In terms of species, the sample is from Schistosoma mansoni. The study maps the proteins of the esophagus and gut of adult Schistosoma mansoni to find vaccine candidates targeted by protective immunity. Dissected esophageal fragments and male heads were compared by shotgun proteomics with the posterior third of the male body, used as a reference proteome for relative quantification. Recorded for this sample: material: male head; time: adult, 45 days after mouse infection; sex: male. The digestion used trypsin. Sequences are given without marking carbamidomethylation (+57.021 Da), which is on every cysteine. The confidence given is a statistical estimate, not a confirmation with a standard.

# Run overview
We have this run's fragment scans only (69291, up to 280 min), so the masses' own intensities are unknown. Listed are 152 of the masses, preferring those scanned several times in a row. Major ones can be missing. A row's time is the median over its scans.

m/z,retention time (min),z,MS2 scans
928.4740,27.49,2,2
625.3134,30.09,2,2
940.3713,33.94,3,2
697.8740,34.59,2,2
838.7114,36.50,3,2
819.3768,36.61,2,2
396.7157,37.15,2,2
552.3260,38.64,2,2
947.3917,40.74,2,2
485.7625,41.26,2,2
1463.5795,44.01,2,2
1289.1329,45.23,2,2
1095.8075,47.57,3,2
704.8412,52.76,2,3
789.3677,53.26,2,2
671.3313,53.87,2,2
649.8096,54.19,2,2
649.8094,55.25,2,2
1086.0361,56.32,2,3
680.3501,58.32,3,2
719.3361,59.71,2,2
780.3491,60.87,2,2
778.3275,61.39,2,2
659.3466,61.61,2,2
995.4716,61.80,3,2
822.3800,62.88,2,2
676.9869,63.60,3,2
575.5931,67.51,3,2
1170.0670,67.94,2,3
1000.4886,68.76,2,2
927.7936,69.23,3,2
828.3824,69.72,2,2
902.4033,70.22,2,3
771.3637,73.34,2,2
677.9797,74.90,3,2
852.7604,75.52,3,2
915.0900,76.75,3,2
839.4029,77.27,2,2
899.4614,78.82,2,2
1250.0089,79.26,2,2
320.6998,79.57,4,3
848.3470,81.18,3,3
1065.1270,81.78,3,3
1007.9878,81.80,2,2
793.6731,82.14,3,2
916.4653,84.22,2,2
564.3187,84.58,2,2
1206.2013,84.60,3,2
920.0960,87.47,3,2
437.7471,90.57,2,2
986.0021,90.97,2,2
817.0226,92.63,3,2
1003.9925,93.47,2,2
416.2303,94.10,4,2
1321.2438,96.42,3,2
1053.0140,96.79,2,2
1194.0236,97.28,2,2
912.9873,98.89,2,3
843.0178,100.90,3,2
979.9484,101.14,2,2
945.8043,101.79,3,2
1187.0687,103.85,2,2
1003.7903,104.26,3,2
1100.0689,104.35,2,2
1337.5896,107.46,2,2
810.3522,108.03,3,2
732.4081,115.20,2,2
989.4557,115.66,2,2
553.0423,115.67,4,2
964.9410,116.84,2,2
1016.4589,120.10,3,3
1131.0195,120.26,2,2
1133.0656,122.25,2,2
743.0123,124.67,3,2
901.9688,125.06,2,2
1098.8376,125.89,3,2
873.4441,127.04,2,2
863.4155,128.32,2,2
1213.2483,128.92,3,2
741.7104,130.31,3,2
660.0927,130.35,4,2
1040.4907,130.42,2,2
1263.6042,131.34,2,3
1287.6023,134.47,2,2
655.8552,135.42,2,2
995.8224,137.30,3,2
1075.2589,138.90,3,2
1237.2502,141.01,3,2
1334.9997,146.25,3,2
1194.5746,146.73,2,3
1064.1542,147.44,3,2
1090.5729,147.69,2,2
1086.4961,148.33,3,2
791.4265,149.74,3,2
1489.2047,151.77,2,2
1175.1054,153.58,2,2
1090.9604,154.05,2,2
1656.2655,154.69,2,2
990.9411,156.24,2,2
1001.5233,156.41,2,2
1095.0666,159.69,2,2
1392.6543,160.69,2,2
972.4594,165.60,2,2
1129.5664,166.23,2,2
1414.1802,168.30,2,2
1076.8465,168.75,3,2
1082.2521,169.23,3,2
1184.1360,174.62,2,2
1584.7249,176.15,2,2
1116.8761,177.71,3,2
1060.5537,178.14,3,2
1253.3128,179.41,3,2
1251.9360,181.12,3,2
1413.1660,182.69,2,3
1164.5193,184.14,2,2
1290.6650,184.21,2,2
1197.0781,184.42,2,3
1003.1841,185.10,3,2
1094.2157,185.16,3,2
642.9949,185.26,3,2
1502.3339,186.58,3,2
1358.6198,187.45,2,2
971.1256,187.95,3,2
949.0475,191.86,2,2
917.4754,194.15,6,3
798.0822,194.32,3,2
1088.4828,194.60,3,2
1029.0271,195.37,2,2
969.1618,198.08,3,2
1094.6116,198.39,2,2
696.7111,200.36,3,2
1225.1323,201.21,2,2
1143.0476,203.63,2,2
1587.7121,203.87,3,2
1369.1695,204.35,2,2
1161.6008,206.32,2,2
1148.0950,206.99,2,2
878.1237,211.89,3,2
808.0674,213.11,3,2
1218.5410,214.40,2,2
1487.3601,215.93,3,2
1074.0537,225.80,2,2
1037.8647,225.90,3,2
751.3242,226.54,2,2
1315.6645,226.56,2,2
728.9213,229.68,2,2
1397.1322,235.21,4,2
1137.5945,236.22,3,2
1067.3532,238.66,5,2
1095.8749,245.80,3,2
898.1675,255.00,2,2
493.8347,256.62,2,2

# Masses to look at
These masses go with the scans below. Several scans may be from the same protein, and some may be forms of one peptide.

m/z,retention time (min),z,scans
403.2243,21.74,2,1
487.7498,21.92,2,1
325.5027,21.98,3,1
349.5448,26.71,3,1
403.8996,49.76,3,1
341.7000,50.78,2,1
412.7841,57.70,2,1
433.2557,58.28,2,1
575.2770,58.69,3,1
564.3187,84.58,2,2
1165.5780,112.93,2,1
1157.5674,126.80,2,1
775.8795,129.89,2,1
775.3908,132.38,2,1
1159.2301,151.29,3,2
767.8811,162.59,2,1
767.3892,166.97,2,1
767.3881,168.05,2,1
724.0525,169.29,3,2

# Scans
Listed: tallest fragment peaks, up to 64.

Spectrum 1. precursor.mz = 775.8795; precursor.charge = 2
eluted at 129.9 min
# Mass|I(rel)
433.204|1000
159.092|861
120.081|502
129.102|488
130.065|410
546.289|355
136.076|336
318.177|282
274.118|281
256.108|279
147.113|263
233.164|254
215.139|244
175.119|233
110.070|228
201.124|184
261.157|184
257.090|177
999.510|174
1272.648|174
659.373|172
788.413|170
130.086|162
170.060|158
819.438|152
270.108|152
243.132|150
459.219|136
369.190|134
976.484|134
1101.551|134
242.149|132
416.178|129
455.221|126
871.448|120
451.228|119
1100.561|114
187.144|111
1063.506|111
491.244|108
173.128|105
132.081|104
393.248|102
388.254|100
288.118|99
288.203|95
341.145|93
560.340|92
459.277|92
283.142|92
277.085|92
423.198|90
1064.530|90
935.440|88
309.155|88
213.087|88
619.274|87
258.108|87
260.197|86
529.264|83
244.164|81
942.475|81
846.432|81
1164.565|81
First choice: WSLTGAM[Oxidation]ELLN[Deamidated]GNK
How sure: 98%
Source protein: Serpin, putative (G4LYU6)
Peaks accounted for:
129.102 y1-H2O
130.086 y1-NH3
147.113 y1
159.092 imm. W
173.128 int(SL-CO)
187.144 int(LT-CO)
201.124 int(SL)
215.139 int(LT)
243.132 int(EL)
256.108 b2-H2O
261.157 y2
274.118 b2
277.085 int(M[Oxidation]E)
318.177 y3
369.190 b3-H2O
416.178 y4-NH3
433.204 y4
459.219 y8-H2O²⁺
529.264 y5-NH3
546.289 y5
659.373 y6
788.413 y7
871.448 y8-CH4SO
935.440 y8
999.510 y10-CH4SO
1063.506 y10
1100.561 y11-CH4SO
1164.565 y11

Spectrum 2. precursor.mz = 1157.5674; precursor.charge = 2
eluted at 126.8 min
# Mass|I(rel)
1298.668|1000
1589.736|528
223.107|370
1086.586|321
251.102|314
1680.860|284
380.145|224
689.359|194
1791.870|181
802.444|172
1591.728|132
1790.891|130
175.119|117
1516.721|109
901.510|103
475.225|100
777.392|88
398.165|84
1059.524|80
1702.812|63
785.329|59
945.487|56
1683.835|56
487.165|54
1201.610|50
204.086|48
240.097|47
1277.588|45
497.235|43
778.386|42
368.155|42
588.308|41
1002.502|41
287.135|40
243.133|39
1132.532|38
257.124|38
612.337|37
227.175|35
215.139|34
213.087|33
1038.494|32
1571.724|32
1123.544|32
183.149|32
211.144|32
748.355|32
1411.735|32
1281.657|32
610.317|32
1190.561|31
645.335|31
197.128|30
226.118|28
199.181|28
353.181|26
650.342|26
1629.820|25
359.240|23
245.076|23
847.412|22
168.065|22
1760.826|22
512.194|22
First choice: ILEQQLPQSSMGGPAPGSVFDR
How sure: 90%
Source protein: PDZ domain-containing protein (G4V895)
Peaks accounted for:
175.119 y1
199.181 a2
227.175 b2
612.337 b5
777.392 y7
945.487 y9
1002.502 y10
1059.524 y11
1190.561 y12
1277.588 y13
1571.724 y16-H2O
1589.736 y16
1702.812 y17

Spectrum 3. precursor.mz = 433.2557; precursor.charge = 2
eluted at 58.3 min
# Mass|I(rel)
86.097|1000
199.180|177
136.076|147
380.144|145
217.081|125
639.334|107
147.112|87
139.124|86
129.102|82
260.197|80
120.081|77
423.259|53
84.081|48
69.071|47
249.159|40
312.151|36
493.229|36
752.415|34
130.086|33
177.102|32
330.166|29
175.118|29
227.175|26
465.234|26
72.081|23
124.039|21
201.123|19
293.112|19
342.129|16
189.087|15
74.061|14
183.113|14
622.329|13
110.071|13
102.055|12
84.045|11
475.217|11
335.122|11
First choice: ILSEYIK
How sure: 98%
Source protein: Serpin, putative (G4LYU6)
Peaks accounted for:
84.045 imm. E-H2O
84.081 imm. K-NH3
86.097 imm. L/I
102.055 imm. E
129.102 y1-H2O
130.086 y1-NH3
136.076 imm. Y
147.112 y1
183.113 int(LS-H2O)
189.087 int(SE-CO)
199.180 a2
201.123 int(LS)
217.081 int(SE)
227.175 b2
260.197 y2
293.112 int(EY)
330.166 int(LSE)
380.144 int(SEY)
423.259 y3
493.229 int(LSEY)
639.334 y5
752.415 y6

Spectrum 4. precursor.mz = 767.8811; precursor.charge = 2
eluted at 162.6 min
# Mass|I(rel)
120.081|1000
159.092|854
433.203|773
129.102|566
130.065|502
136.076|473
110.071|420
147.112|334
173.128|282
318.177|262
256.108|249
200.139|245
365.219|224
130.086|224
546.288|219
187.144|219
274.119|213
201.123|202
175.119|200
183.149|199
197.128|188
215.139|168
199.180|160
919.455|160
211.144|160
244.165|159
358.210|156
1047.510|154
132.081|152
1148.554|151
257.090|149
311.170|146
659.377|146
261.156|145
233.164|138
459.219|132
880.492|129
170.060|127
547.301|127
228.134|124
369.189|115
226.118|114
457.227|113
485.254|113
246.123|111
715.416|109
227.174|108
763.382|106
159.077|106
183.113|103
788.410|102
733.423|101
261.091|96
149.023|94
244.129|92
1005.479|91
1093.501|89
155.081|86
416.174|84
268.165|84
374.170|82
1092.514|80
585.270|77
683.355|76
Against scan 1, this peptide measures about 16.00 Da lighter. Recurring here: scan 1's b2, y1, y2, y3, y4, y5, y6 and y7. Moved by the same mass: scan 1's y8 to 919.455, y10 to 1047.510, y11 to 1148.554.
First choice: WSLTGAMELLN[Deamidated]GNK
How sure: 99%
Source protein: Serpin, putative (G4LYU6)
Peaks accounted for:
129.102 y1-H2O
130.086 y1-NH3
147.112 y1
159.092 imm. W
244.129 y2-NH3
246.123 a2
256.108 b2-H2O
261.156 y2
274.119 b2
318.177 y3
369.189 b3-H2O
416.174 y4-NH3
433.203 y4
546.288 y5
659.377 y6
788.410 y7
919.455 y8
1047.510 y10
1148.554 y11

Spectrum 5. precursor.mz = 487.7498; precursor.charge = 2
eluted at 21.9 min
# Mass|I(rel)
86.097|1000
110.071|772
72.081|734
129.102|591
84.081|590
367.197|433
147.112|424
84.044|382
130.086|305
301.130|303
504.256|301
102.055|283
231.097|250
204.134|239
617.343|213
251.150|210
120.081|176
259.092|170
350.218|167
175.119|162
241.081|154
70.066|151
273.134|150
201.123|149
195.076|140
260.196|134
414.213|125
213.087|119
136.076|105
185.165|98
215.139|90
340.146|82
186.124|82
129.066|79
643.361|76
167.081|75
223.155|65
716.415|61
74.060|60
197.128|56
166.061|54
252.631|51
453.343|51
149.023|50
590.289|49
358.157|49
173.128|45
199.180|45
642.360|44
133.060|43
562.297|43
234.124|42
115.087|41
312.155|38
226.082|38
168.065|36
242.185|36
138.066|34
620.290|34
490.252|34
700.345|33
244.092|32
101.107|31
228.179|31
First choice: EEVLHYGK
How sure: 99%
Source protein: Serpin, putative (G4LYU6)
Peaks accounted for:
72.081 imm. V
84.044 imm. E-H2O
84.081 imm. K-NH3
86.097 imm. L/I
101.107 imm. K
102.055 a1
110.071 imm. H
129.102 y1-H2O
130.086 y1-NH3
136.076 imm. Y
147.112 y1
186.124 y2-H2O
204.134 y2
223.155 int(LH-CO)
231.097 a2
241.081 b2-H2O
251.150 int(LH)
252.631 y4²⁺
259.092 b2
273.134 int(HY-CO)
301.130 int(HY)
340.146 b3-H2O
350.218 int(VLH)
358.157 b3
367.197 y3
414.213 int(LHY)
504.256 y4
590.289 b5-H2O
617.343 y5
716.415 y6

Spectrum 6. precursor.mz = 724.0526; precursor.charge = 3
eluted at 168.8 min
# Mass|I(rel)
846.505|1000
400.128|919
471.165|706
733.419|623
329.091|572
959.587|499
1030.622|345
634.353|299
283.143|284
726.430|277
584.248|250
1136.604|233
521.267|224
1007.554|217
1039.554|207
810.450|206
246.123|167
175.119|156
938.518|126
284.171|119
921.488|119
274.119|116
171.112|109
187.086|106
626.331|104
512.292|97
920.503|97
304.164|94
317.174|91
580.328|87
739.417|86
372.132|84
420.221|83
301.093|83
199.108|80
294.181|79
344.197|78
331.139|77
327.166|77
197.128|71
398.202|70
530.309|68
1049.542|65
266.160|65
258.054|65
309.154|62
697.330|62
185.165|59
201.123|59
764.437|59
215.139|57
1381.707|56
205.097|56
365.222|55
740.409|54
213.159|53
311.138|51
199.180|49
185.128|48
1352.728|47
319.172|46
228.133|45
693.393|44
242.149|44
First choice: SWGFVLQGGVDQGLPVFVHK
How sure: 90%
Source protein: PDZ domain-containing protein (G4V895)
Peaks accounted for:
246.123 a2
266.160 y2-H2O
274.119 b2
284.171 y2
331.139 b3
530.309 y4
726.430 y6
920.503 y17²⁺
1007.554 y9-NH3
1352.728 y13

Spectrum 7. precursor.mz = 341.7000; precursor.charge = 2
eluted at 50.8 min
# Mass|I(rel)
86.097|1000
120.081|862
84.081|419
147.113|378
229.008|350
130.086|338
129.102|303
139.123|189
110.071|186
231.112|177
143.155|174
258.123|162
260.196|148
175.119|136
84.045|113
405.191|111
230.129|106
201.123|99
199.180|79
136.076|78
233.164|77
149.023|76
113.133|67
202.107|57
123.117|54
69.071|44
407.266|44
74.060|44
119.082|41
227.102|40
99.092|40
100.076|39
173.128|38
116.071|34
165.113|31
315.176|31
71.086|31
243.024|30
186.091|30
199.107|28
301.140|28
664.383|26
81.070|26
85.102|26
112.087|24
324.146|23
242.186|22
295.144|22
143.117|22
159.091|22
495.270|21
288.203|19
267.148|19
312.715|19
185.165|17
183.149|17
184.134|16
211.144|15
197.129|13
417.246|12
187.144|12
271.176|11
First choice: no reliable match

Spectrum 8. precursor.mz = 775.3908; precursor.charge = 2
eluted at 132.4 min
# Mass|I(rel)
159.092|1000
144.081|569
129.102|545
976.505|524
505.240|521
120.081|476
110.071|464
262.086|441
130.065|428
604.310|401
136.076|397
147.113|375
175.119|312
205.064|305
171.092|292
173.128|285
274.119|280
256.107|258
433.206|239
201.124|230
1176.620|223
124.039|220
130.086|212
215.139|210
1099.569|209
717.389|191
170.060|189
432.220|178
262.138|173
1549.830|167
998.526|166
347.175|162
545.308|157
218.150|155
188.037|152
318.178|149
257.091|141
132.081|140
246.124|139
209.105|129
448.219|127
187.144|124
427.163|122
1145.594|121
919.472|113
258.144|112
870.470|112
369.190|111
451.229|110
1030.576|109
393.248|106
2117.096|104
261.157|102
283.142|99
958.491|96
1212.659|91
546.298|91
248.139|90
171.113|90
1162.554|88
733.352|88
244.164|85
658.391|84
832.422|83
Relative to scan 1, the neutral mass is about 0.98 Da lighter. Shared peaks include scan 1's b2, y1, y2 and y3. Moved by the same mass: scan 1's y4 to 432.220, y5 to 545.308, y6 to 658.391.
First choice: WSLTGAM[Oxidation]ELLNGNK
How sure: 99%
Source protein: Serpin, putative (G4LYU6)
Peaks accounted for:
129.102 y1-H2O
130.086 y1-NH3
147.113 y1
159.092 imm. W
246.124 a2
256.107 b2-H2O
261.157 y2
274.119 b2
318.178 y3
369.190 b3-H2O
432.220 y4
545.308 y5
658.391 y6
870.470 y8-CH4SO
998.526 y10-CH4SO
1099.569 y11-CH4SO
1212.659 y12-CH4SO

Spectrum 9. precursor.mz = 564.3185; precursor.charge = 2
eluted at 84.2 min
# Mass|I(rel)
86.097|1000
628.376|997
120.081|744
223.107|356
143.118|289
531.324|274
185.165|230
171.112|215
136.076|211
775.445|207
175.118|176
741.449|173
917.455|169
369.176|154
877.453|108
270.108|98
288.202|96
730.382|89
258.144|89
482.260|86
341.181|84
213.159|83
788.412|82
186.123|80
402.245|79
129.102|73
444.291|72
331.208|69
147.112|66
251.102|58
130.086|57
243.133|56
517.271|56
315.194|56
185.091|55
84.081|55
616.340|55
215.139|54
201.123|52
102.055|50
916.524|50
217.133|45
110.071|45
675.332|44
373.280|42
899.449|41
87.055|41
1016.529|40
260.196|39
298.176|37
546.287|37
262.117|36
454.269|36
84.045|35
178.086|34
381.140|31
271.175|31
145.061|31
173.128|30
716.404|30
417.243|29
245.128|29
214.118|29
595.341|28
First choice: SGLEPGDVILK
How sure: 99%
Source protein: PDZ domain-containing protein (G4V895)
Peaks accounted for:
84.045 imm. E-H2O
84.081 imm. K-NH3
86.097 imm. L/I
102.055 imm. E
129.102 y1-H2O
130.086 y1-NH3
145.061 b2
147.112 y1
258.144 b3
260.196 y2
270.108 int(PGD)
369.176 b4-H2O
373.280 y3
482.260 int(PGDVI)
595.341 int(PGDVIL)
741.449 y7
Probable second peptide in the scan: IVELEEELR (2+), giving y1 175.118, b2 213.159, y2 288.202, y3 417.243, y4 546.287, y5 675.332, y6 788.412, y7 917.455, y8 1016.529

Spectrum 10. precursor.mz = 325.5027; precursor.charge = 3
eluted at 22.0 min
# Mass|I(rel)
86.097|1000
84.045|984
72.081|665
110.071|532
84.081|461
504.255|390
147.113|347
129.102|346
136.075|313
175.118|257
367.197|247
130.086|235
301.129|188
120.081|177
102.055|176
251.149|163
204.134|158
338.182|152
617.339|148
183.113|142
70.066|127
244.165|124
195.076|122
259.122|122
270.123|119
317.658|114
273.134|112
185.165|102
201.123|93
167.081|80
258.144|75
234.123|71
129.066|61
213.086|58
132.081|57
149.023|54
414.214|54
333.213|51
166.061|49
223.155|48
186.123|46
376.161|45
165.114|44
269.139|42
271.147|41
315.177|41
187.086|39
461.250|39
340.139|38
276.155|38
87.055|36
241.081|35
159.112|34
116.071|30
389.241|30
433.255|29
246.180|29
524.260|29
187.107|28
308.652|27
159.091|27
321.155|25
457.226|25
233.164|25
Same neutral mass as scan 5, at another charge and at about the same time. Recurring here: scan 5's y1, y2, y3, y4 and y5.
First choice: EEVLHYGK
How sure: 99%
Source protein: Serpin, putative (G4LYU6)
Peaks accounted for:
72.081 imm. V
84.045 imm. E-H2O
84.081 imm. K-NH3
86.097 imm. L/I
102.055 a1
110.071 imm. H
129.102 y1-H2O
130.086 y1-NH3
136.075 imm. Y
147.113 y1
186.123 y2-H2O
187.107 y2-NH3
204.134 y2
223.155 int(LH-CO)
241.081 b2-H2O
251.149 int(LH)
273.134 int(HY-CO)
301.129 int(HY)
367.197 y3
414.214 int(LHY)
504.255 y4
617.339 y5

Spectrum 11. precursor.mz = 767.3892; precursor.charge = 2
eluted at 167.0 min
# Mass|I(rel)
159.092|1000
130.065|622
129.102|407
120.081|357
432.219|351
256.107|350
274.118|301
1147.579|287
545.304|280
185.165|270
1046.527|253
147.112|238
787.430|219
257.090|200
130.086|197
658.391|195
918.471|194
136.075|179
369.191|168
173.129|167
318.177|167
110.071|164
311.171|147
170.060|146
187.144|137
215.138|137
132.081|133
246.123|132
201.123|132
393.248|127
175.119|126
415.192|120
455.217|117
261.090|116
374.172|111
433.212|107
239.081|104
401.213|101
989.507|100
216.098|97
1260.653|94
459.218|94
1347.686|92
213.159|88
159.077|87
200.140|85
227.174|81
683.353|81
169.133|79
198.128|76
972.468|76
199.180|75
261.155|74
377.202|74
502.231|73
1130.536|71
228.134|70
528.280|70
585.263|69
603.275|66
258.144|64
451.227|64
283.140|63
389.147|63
Compared with scan 4, the neutral mass is about 0.98 Da lighter. The peaks in common include scan 4's b2, y1, y2 and y3. Moved by the same mass: that scan's y4 to 432.219, y5 to 545.304, y6 to 658.391, y7 to 787.430, y8 to 918.471.
First choice: WSLTGAMELLNGNK
How sure: 99%
Source protein: Serpin, putative (G4LYU6)
Peaks accounted for:
129.102 y1-H2O
130.086 y1-NH3
147.112 y1
159.077 int(TG)
159.092 imm. W
173.129 int(SL-CO)
187.144 int(LT-CO)
199.180 int(LL-CO)
200.140 int(LN-CO)
201.123 int(SL)
215.138 int(LT)
227.174 int(LL)
228.134 int(LN)
246.123 a2
256.107 b2-H2O
261.090 int(ME)
261.155 y2
274.118 b2
318.177 y3
369.191 b3-H2O
374.172 int(MEL)
389.147 int(GAME)
415.192 y4-NH3
432.219 y4
451.227 y8-NH3²⁺
528.280 y5-NH3
545.304 y5
658.391 y6
787.430 y7
918.471 y8
989.507 y9
1046.527 y10
1147.579 y11
1260.653 y12
1347.686 y13

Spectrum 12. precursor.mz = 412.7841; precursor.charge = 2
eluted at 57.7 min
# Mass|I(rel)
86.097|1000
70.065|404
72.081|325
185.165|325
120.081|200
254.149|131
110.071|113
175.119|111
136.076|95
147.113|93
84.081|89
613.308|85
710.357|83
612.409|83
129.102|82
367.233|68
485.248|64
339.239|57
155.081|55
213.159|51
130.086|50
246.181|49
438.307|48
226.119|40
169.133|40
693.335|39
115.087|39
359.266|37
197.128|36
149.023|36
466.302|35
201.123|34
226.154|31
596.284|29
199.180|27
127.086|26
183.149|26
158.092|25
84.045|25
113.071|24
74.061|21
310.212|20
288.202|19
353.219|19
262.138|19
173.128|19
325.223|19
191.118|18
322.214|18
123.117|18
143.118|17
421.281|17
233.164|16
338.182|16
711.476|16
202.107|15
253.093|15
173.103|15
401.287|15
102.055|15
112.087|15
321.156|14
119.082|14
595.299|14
First choice: LVGPVLVK
How sure: 99%
Source protein: Prefoldin subunit 6 (C4Q4W0)
Peaks accounted for:
70.065 imm. P
72.081 imm. V
84.081 imm. K-NH3
86.097 imm. L/I
127.086 int(GP-CO)
129.102 y1-H2O
130.086 y1-NH3
147.113 y1
155.081 int(GP)
169.133 int(PV-CO)
185.165 a2
197.128 int(PV)
213.159 b2
246.181 y2
254.149 int(VGP)
310.212 int(PVL)
339.239 a4
353.219 int(VGPV)
359.266 y3
367.233 b4
438.307 a5
466.302 b5
612.409 y6
711.476 y7

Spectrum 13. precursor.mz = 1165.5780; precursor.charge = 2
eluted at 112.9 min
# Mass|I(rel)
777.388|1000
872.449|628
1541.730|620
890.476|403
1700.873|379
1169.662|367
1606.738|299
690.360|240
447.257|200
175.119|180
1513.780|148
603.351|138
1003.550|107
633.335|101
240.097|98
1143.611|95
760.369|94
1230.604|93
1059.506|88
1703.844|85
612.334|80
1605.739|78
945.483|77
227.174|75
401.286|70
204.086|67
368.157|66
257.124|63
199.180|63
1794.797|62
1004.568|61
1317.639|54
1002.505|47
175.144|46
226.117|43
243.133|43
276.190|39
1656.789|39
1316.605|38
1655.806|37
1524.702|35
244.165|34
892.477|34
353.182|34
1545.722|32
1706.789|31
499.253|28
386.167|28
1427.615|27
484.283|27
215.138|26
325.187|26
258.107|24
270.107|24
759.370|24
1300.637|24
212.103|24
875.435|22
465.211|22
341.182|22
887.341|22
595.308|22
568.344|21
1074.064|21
Relative to scan 2, this peptide measures about 16.02 Da heavier. Shared peaks include that scan's b2, b5, y1, y7, y9, y10 and y11. Shifted by that mass: that scan's y16 to 1605.739.
First choice: ILEQQLPQSSM[Oxidation]GGPAPGSVFDR
How sure: 90%
Source protein: PDZ domain-containing protein (G4V895)
Peaks accounted for:
175.119 y1
199.180 a2
212.103 int(GGP)
226.117 int(GPA)
227.174 b2
341.182 int(PGSV)
368.157 int(EQQ-H2O)
386.167 int(EQQ)
484.283 b4
499.253 int(LEQQ)
595.308 b5-NH3
612.334 b5
759.370 y7-H2O
760.369 y7-NH3
777.388 y7
945.483 y9
1002.505 y10
1059.506 y11
1541.730 y16-CH4SO
1605.739 y16

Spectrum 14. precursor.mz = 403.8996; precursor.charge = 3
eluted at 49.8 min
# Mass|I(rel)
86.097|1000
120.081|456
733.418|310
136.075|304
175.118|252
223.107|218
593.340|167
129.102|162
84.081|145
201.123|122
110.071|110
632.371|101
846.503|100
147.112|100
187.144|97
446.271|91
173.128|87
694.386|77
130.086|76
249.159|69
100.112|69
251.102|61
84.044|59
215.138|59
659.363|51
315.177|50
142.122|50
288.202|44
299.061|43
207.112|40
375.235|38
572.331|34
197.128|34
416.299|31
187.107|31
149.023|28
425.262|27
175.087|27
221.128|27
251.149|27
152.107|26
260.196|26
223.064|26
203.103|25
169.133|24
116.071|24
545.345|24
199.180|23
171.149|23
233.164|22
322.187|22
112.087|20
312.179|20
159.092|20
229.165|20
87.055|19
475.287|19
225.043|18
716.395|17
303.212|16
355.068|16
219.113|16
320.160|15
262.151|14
First choice: ISYITSEIKR
How sure: 99%
Source protein: Prefoldin subunit 6 (C4Q4W0)
Peaks accounted for:
84.044 imm. E-H2O
84.081 imm. K-NH3
86.097 imm. L/I
112.087 imm. R-NH3
136.075 imm. Y
173.128 a2
175.118 y1
187.144 int(IT-CO)
197.128 int(IT-H2O)
201.123 b2
215.138 int(IT)
223.107 int(SY-CO)
251.102 int(SY)
303.212 y2
416.299 y3
545.345 y4
632.371 y5
716.395 y6-NH3
733.418 y6
846.503 y7

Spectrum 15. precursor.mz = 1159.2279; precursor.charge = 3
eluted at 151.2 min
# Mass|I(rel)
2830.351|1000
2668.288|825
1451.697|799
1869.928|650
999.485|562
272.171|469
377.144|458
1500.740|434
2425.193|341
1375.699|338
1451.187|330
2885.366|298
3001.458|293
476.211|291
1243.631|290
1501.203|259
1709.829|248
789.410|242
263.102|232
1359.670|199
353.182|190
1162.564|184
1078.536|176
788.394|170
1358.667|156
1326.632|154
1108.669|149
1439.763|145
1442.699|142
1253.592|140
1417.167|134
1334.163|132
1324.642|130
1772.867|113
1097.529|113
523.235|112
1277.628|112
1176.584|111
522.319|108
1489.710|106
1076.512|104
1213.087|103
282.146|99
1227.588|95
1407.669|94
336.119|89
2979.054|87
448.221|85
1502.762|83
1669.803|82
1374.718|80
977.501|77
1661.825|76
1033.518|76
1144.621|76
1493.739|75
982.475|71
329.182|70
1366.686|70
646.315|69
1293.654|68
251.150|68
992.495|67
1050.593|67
First choice: DFNVVAYNQTMQQIAASNRPIDVNSNSPEPR
How sure: 90%
Source protein: PDZ domain-containing protein (G4V895)
Peaks accounted for:
263.102 b2
272.171 y2
377.144 b3
448.221 a4
476.211 b4
646.315 b6
982.475 y9-NH3
999.485 y9
1076.512 b19²⁺
1162.564 y21²⁺
1213.087 y22²⁺
1227.588 y11
1324.642 y12
1334.163 y24²⁺
1442.699 y26-NH3²⁺
1451.187 y26²⁺
1451.697 y26²⁺ M+1
1489.710 b27²⁺
1500.740 y27²⁺
2425.193 y22
2830.351 y25

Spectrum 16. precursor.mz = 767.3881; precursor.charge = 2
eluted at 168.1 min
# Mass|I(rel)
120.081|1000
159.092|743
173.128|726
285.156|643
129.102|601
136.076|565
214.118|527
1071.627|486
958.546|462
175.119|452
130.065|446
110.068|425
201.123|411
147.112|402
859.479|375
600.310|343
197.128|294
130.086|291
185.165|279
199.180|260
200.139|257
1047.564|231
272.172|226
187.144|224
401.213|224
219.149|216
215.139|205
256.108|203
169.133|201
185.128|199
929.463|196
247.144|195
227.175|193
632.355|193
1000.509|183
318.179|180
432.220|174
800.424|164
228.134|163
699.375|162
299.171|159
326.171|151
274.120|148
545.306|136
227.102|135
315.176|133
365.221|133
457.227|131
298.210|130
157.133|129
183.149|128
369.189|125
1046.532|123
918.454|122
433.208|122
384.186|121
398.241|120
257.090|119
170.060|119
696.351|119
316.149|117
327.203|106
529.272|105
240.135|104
The same precursor as scan 11. The peaks in common include that scan's b2, y1, y3, y4, y5 and y10.
First choice: WSLTGAMELLNGNK
How sure: 99%
Source protein: Serpin, putative (G4LYU6)
Peaks accounted for:
129.102 y1-H2O
130.086 y1-NH3
147.112 y1
159.092 imm. W
256.108 b2-H2O
274.120 b2
318.179 y3
369.189 b3-H2O
432.220 y4
545.306 y5
1046.532 y10

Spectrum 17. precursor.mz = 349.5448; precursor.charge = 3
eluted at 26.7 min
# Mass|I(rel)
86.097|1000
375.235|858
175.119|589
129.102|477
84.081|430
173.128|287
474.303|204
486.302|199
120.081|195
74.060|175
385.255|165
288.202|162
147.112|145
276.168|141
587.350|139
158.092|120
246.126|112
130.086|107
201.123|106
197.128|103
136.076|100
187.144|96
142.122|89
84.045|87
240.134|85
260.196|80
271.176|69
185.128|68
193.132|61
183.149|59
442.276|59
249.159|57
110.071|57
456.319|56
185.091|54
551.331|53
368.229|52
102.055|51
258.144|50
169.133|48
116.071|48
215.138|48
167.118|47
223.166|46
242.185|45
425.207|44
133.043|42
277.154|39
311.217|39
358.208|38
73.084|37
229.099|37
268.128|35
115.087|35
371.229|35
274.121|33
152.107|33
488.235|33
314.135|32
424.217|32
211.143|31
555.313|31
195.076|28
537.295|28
First choice: LKETTVSLR
How sure: 98%
Source protein: Serpin, putative (G4LYU6)
Peaks accounted for:
74.060 imm. T
84.045 imm. E-H2O
84.081 imm. K-NH3
86.097 imm. L/I
102.055 imm. E
158.092 y1-NH3
175.119 y1
242.185 b2
271.176 y2-NH3
288.202 y2
358.208 y3-NH3
371.229 b3
375.235 y3
474.303 y4
555.313 b5-H2O

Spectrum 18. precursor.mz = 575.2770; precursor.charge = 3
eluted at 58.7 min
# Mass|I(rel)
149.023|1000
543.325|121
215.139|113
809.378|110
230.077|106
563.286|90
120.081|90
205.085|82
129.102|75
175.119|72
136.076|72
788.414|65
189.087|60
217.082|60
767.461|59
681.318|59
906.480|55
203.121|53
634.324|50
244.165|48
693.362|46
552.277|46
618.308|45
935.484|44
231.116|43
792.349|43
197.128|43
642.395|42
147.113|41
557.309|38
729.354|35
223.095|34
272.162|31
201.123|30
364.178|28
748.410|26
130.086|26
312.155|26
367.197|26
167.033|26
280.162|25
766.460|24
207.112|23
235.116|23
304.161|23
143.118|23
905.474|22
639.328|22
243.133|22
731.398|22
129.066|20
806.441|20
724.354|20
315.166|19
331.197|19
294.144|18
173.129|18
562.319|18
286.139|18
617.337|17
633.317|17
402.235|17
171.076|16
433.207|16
First choice: VPMM[Oxidation]M[Oxidation]KEEVLHYGK
How sure: 40%
Next best: VPM[Oxidation]MM[Oxidation]KEEVLHYGK (30%); VPM[Oxidation]M[Oxidation]MKEEVLHYGK (20%)
The peaks do not settle the modification site.
Source protein: Serpin, putative (G4LYU6)
Peaks accounted for, taking the likeliest candidate:
129.102 y1-H2O
130.086 y1-NH3
136.076 imm. Y
147.113 y1
197.128 b2
367.197 y3
617.337 y5

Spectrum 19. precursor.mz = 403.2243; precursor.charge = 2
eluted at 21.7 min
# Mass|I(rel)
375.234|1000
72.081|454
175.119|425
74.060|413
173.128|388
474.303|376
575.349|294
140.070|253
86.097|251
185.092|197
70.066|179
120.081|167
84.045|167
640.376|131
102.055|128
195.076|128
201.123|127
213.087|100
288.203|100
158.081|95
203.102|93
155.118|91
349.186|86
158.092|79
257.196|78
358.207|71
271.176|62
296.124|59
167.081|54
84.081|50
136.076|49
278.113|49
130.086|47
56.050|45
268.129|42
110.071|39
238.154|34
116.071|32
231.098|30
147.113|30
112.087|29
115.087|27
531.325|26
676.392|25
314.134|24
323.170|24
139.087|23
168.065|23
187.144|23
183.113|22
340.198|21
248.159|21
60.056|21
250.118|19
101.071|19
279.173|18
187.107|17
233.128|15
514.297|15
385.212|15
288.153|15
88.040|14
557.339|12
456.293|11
Relative to scan 17, the neutral mass is about 241.18 Da lighter. Recurring here: scan 17's y1, y2, y3 and y4.
First choice: ETTVSLR
How sure: 99%
Source protein: Serpin, putative (G4LYU6)
Peaks accounted for:
72.081 imm. V
74.060 imm. T
84.045 imm. E-H2O
86.097 imm. L/I
102.055 a1
112.087 imm. R-NH3
158.092 y1-NH3
173.128 int(TV-CO)
175.119 y1
183.113 int(TV-H2O)
187.107 int(VS)
201.123 int(TV)
203.102 a2
213.087 b2-H2O
231.098 b2
271.176 y2-NH3
279.173 y5-H2O²⁺
288.153 int(TVS)
288.203 y2
314.134 b3-H2O
358.207 y3-NH3
375.234 y3
456.293 y4-H2O
474.303 y4
557.339 y5-H2O
575.349 y5
676.392 y6

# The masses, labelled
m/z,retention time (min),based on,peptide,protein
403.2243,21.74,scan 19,ETTVSLR,"Serpin, putative (G4LYU6)"
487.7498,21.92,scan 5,EEVLHYGK,"Serpin, putative (G4LYU6)"
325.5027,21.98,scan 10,EEVLHYGK,"Serpin, putative (G4LYU6)"
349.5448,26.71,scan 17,LKETTVSLR,"Serpin, putative (G4LYU6)"
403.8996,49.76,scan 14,ISYITSEIKR,Prefoldin subunit 6 (C4Q4W0)
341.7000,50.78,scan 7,no label,-
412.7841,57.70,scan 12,LVGPVLVK,Prefoldin subunit 6 (C4Q4W0)
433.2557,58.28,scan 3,ILSEYIK,"Serpin, putative (G4LYU6)"
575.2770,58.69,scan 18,VPMM[Oxidation]M[Oxidation]KEEVLHYGK (site uncertain),"Serpin, putative (G4LYU6)"
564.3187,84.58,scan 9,SGLEPGDVILK,PDZ domain-containing protein (G4V895)
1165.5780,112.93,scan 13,ILEQQLPQSSM[Oxidation]GGPAPGSVFDR,PDZ domain-containing protein (G4V895)
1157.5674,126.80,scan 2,ILEQQLPQSSMGGPAPGSVFDR,PDZ domain-containing protein (G4V895)
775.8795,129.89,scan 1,WSLTGAM[Oxidation]ELLN[Deamidated]GNK,"Serpin, putative (G4LYU6)"
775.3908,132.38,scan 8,WSLTGAM[Oxidation]ELLNGNK,"Serpin, putative (G4LYU6)"
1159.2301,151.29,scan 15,DFNVVAYNQTMQQIAASNRPIDVNSNSPEPR,PDZ domain-containing protein (G4V895)
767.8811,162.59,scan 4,WSLTGAMELLN[Deamidated]GNK,"Serpin, putative (G4LYU6)"
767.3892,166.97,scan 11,WSLTGAMELLNGNK,"Serpin, putative (G4LYU6)"
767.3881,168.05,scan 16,WSLTGAMELLNGNK,"Serpin, putative (G4LYU6)"
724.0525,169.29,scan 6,SWGFVLQGGVDQGLPVFVHK,PDZ domain-containing protein (G4V895)

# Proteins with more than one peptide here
- Scans 1, 3, 4, 5, 8, 10, 11, 16, 17, 18 and 19: 6 peptides of Serpin, putative (G4LYU6). These scans cover residues 222-235, 264-284 and 286-294 of its 406 residues.
- Scans 2, 6, 9, 13 and 15: 4 peptides of PDZ domain-containing protein (G4V895). These scans cover residues 18-37, 47-57, 90-120 and 146-167 of its 190 residues.
- Scans 12 and 14: 2 peptides of Prefoldin subunit 6 (C4Q4W0). These scans cover residues 58-65 and 79-88 of its 125 residues.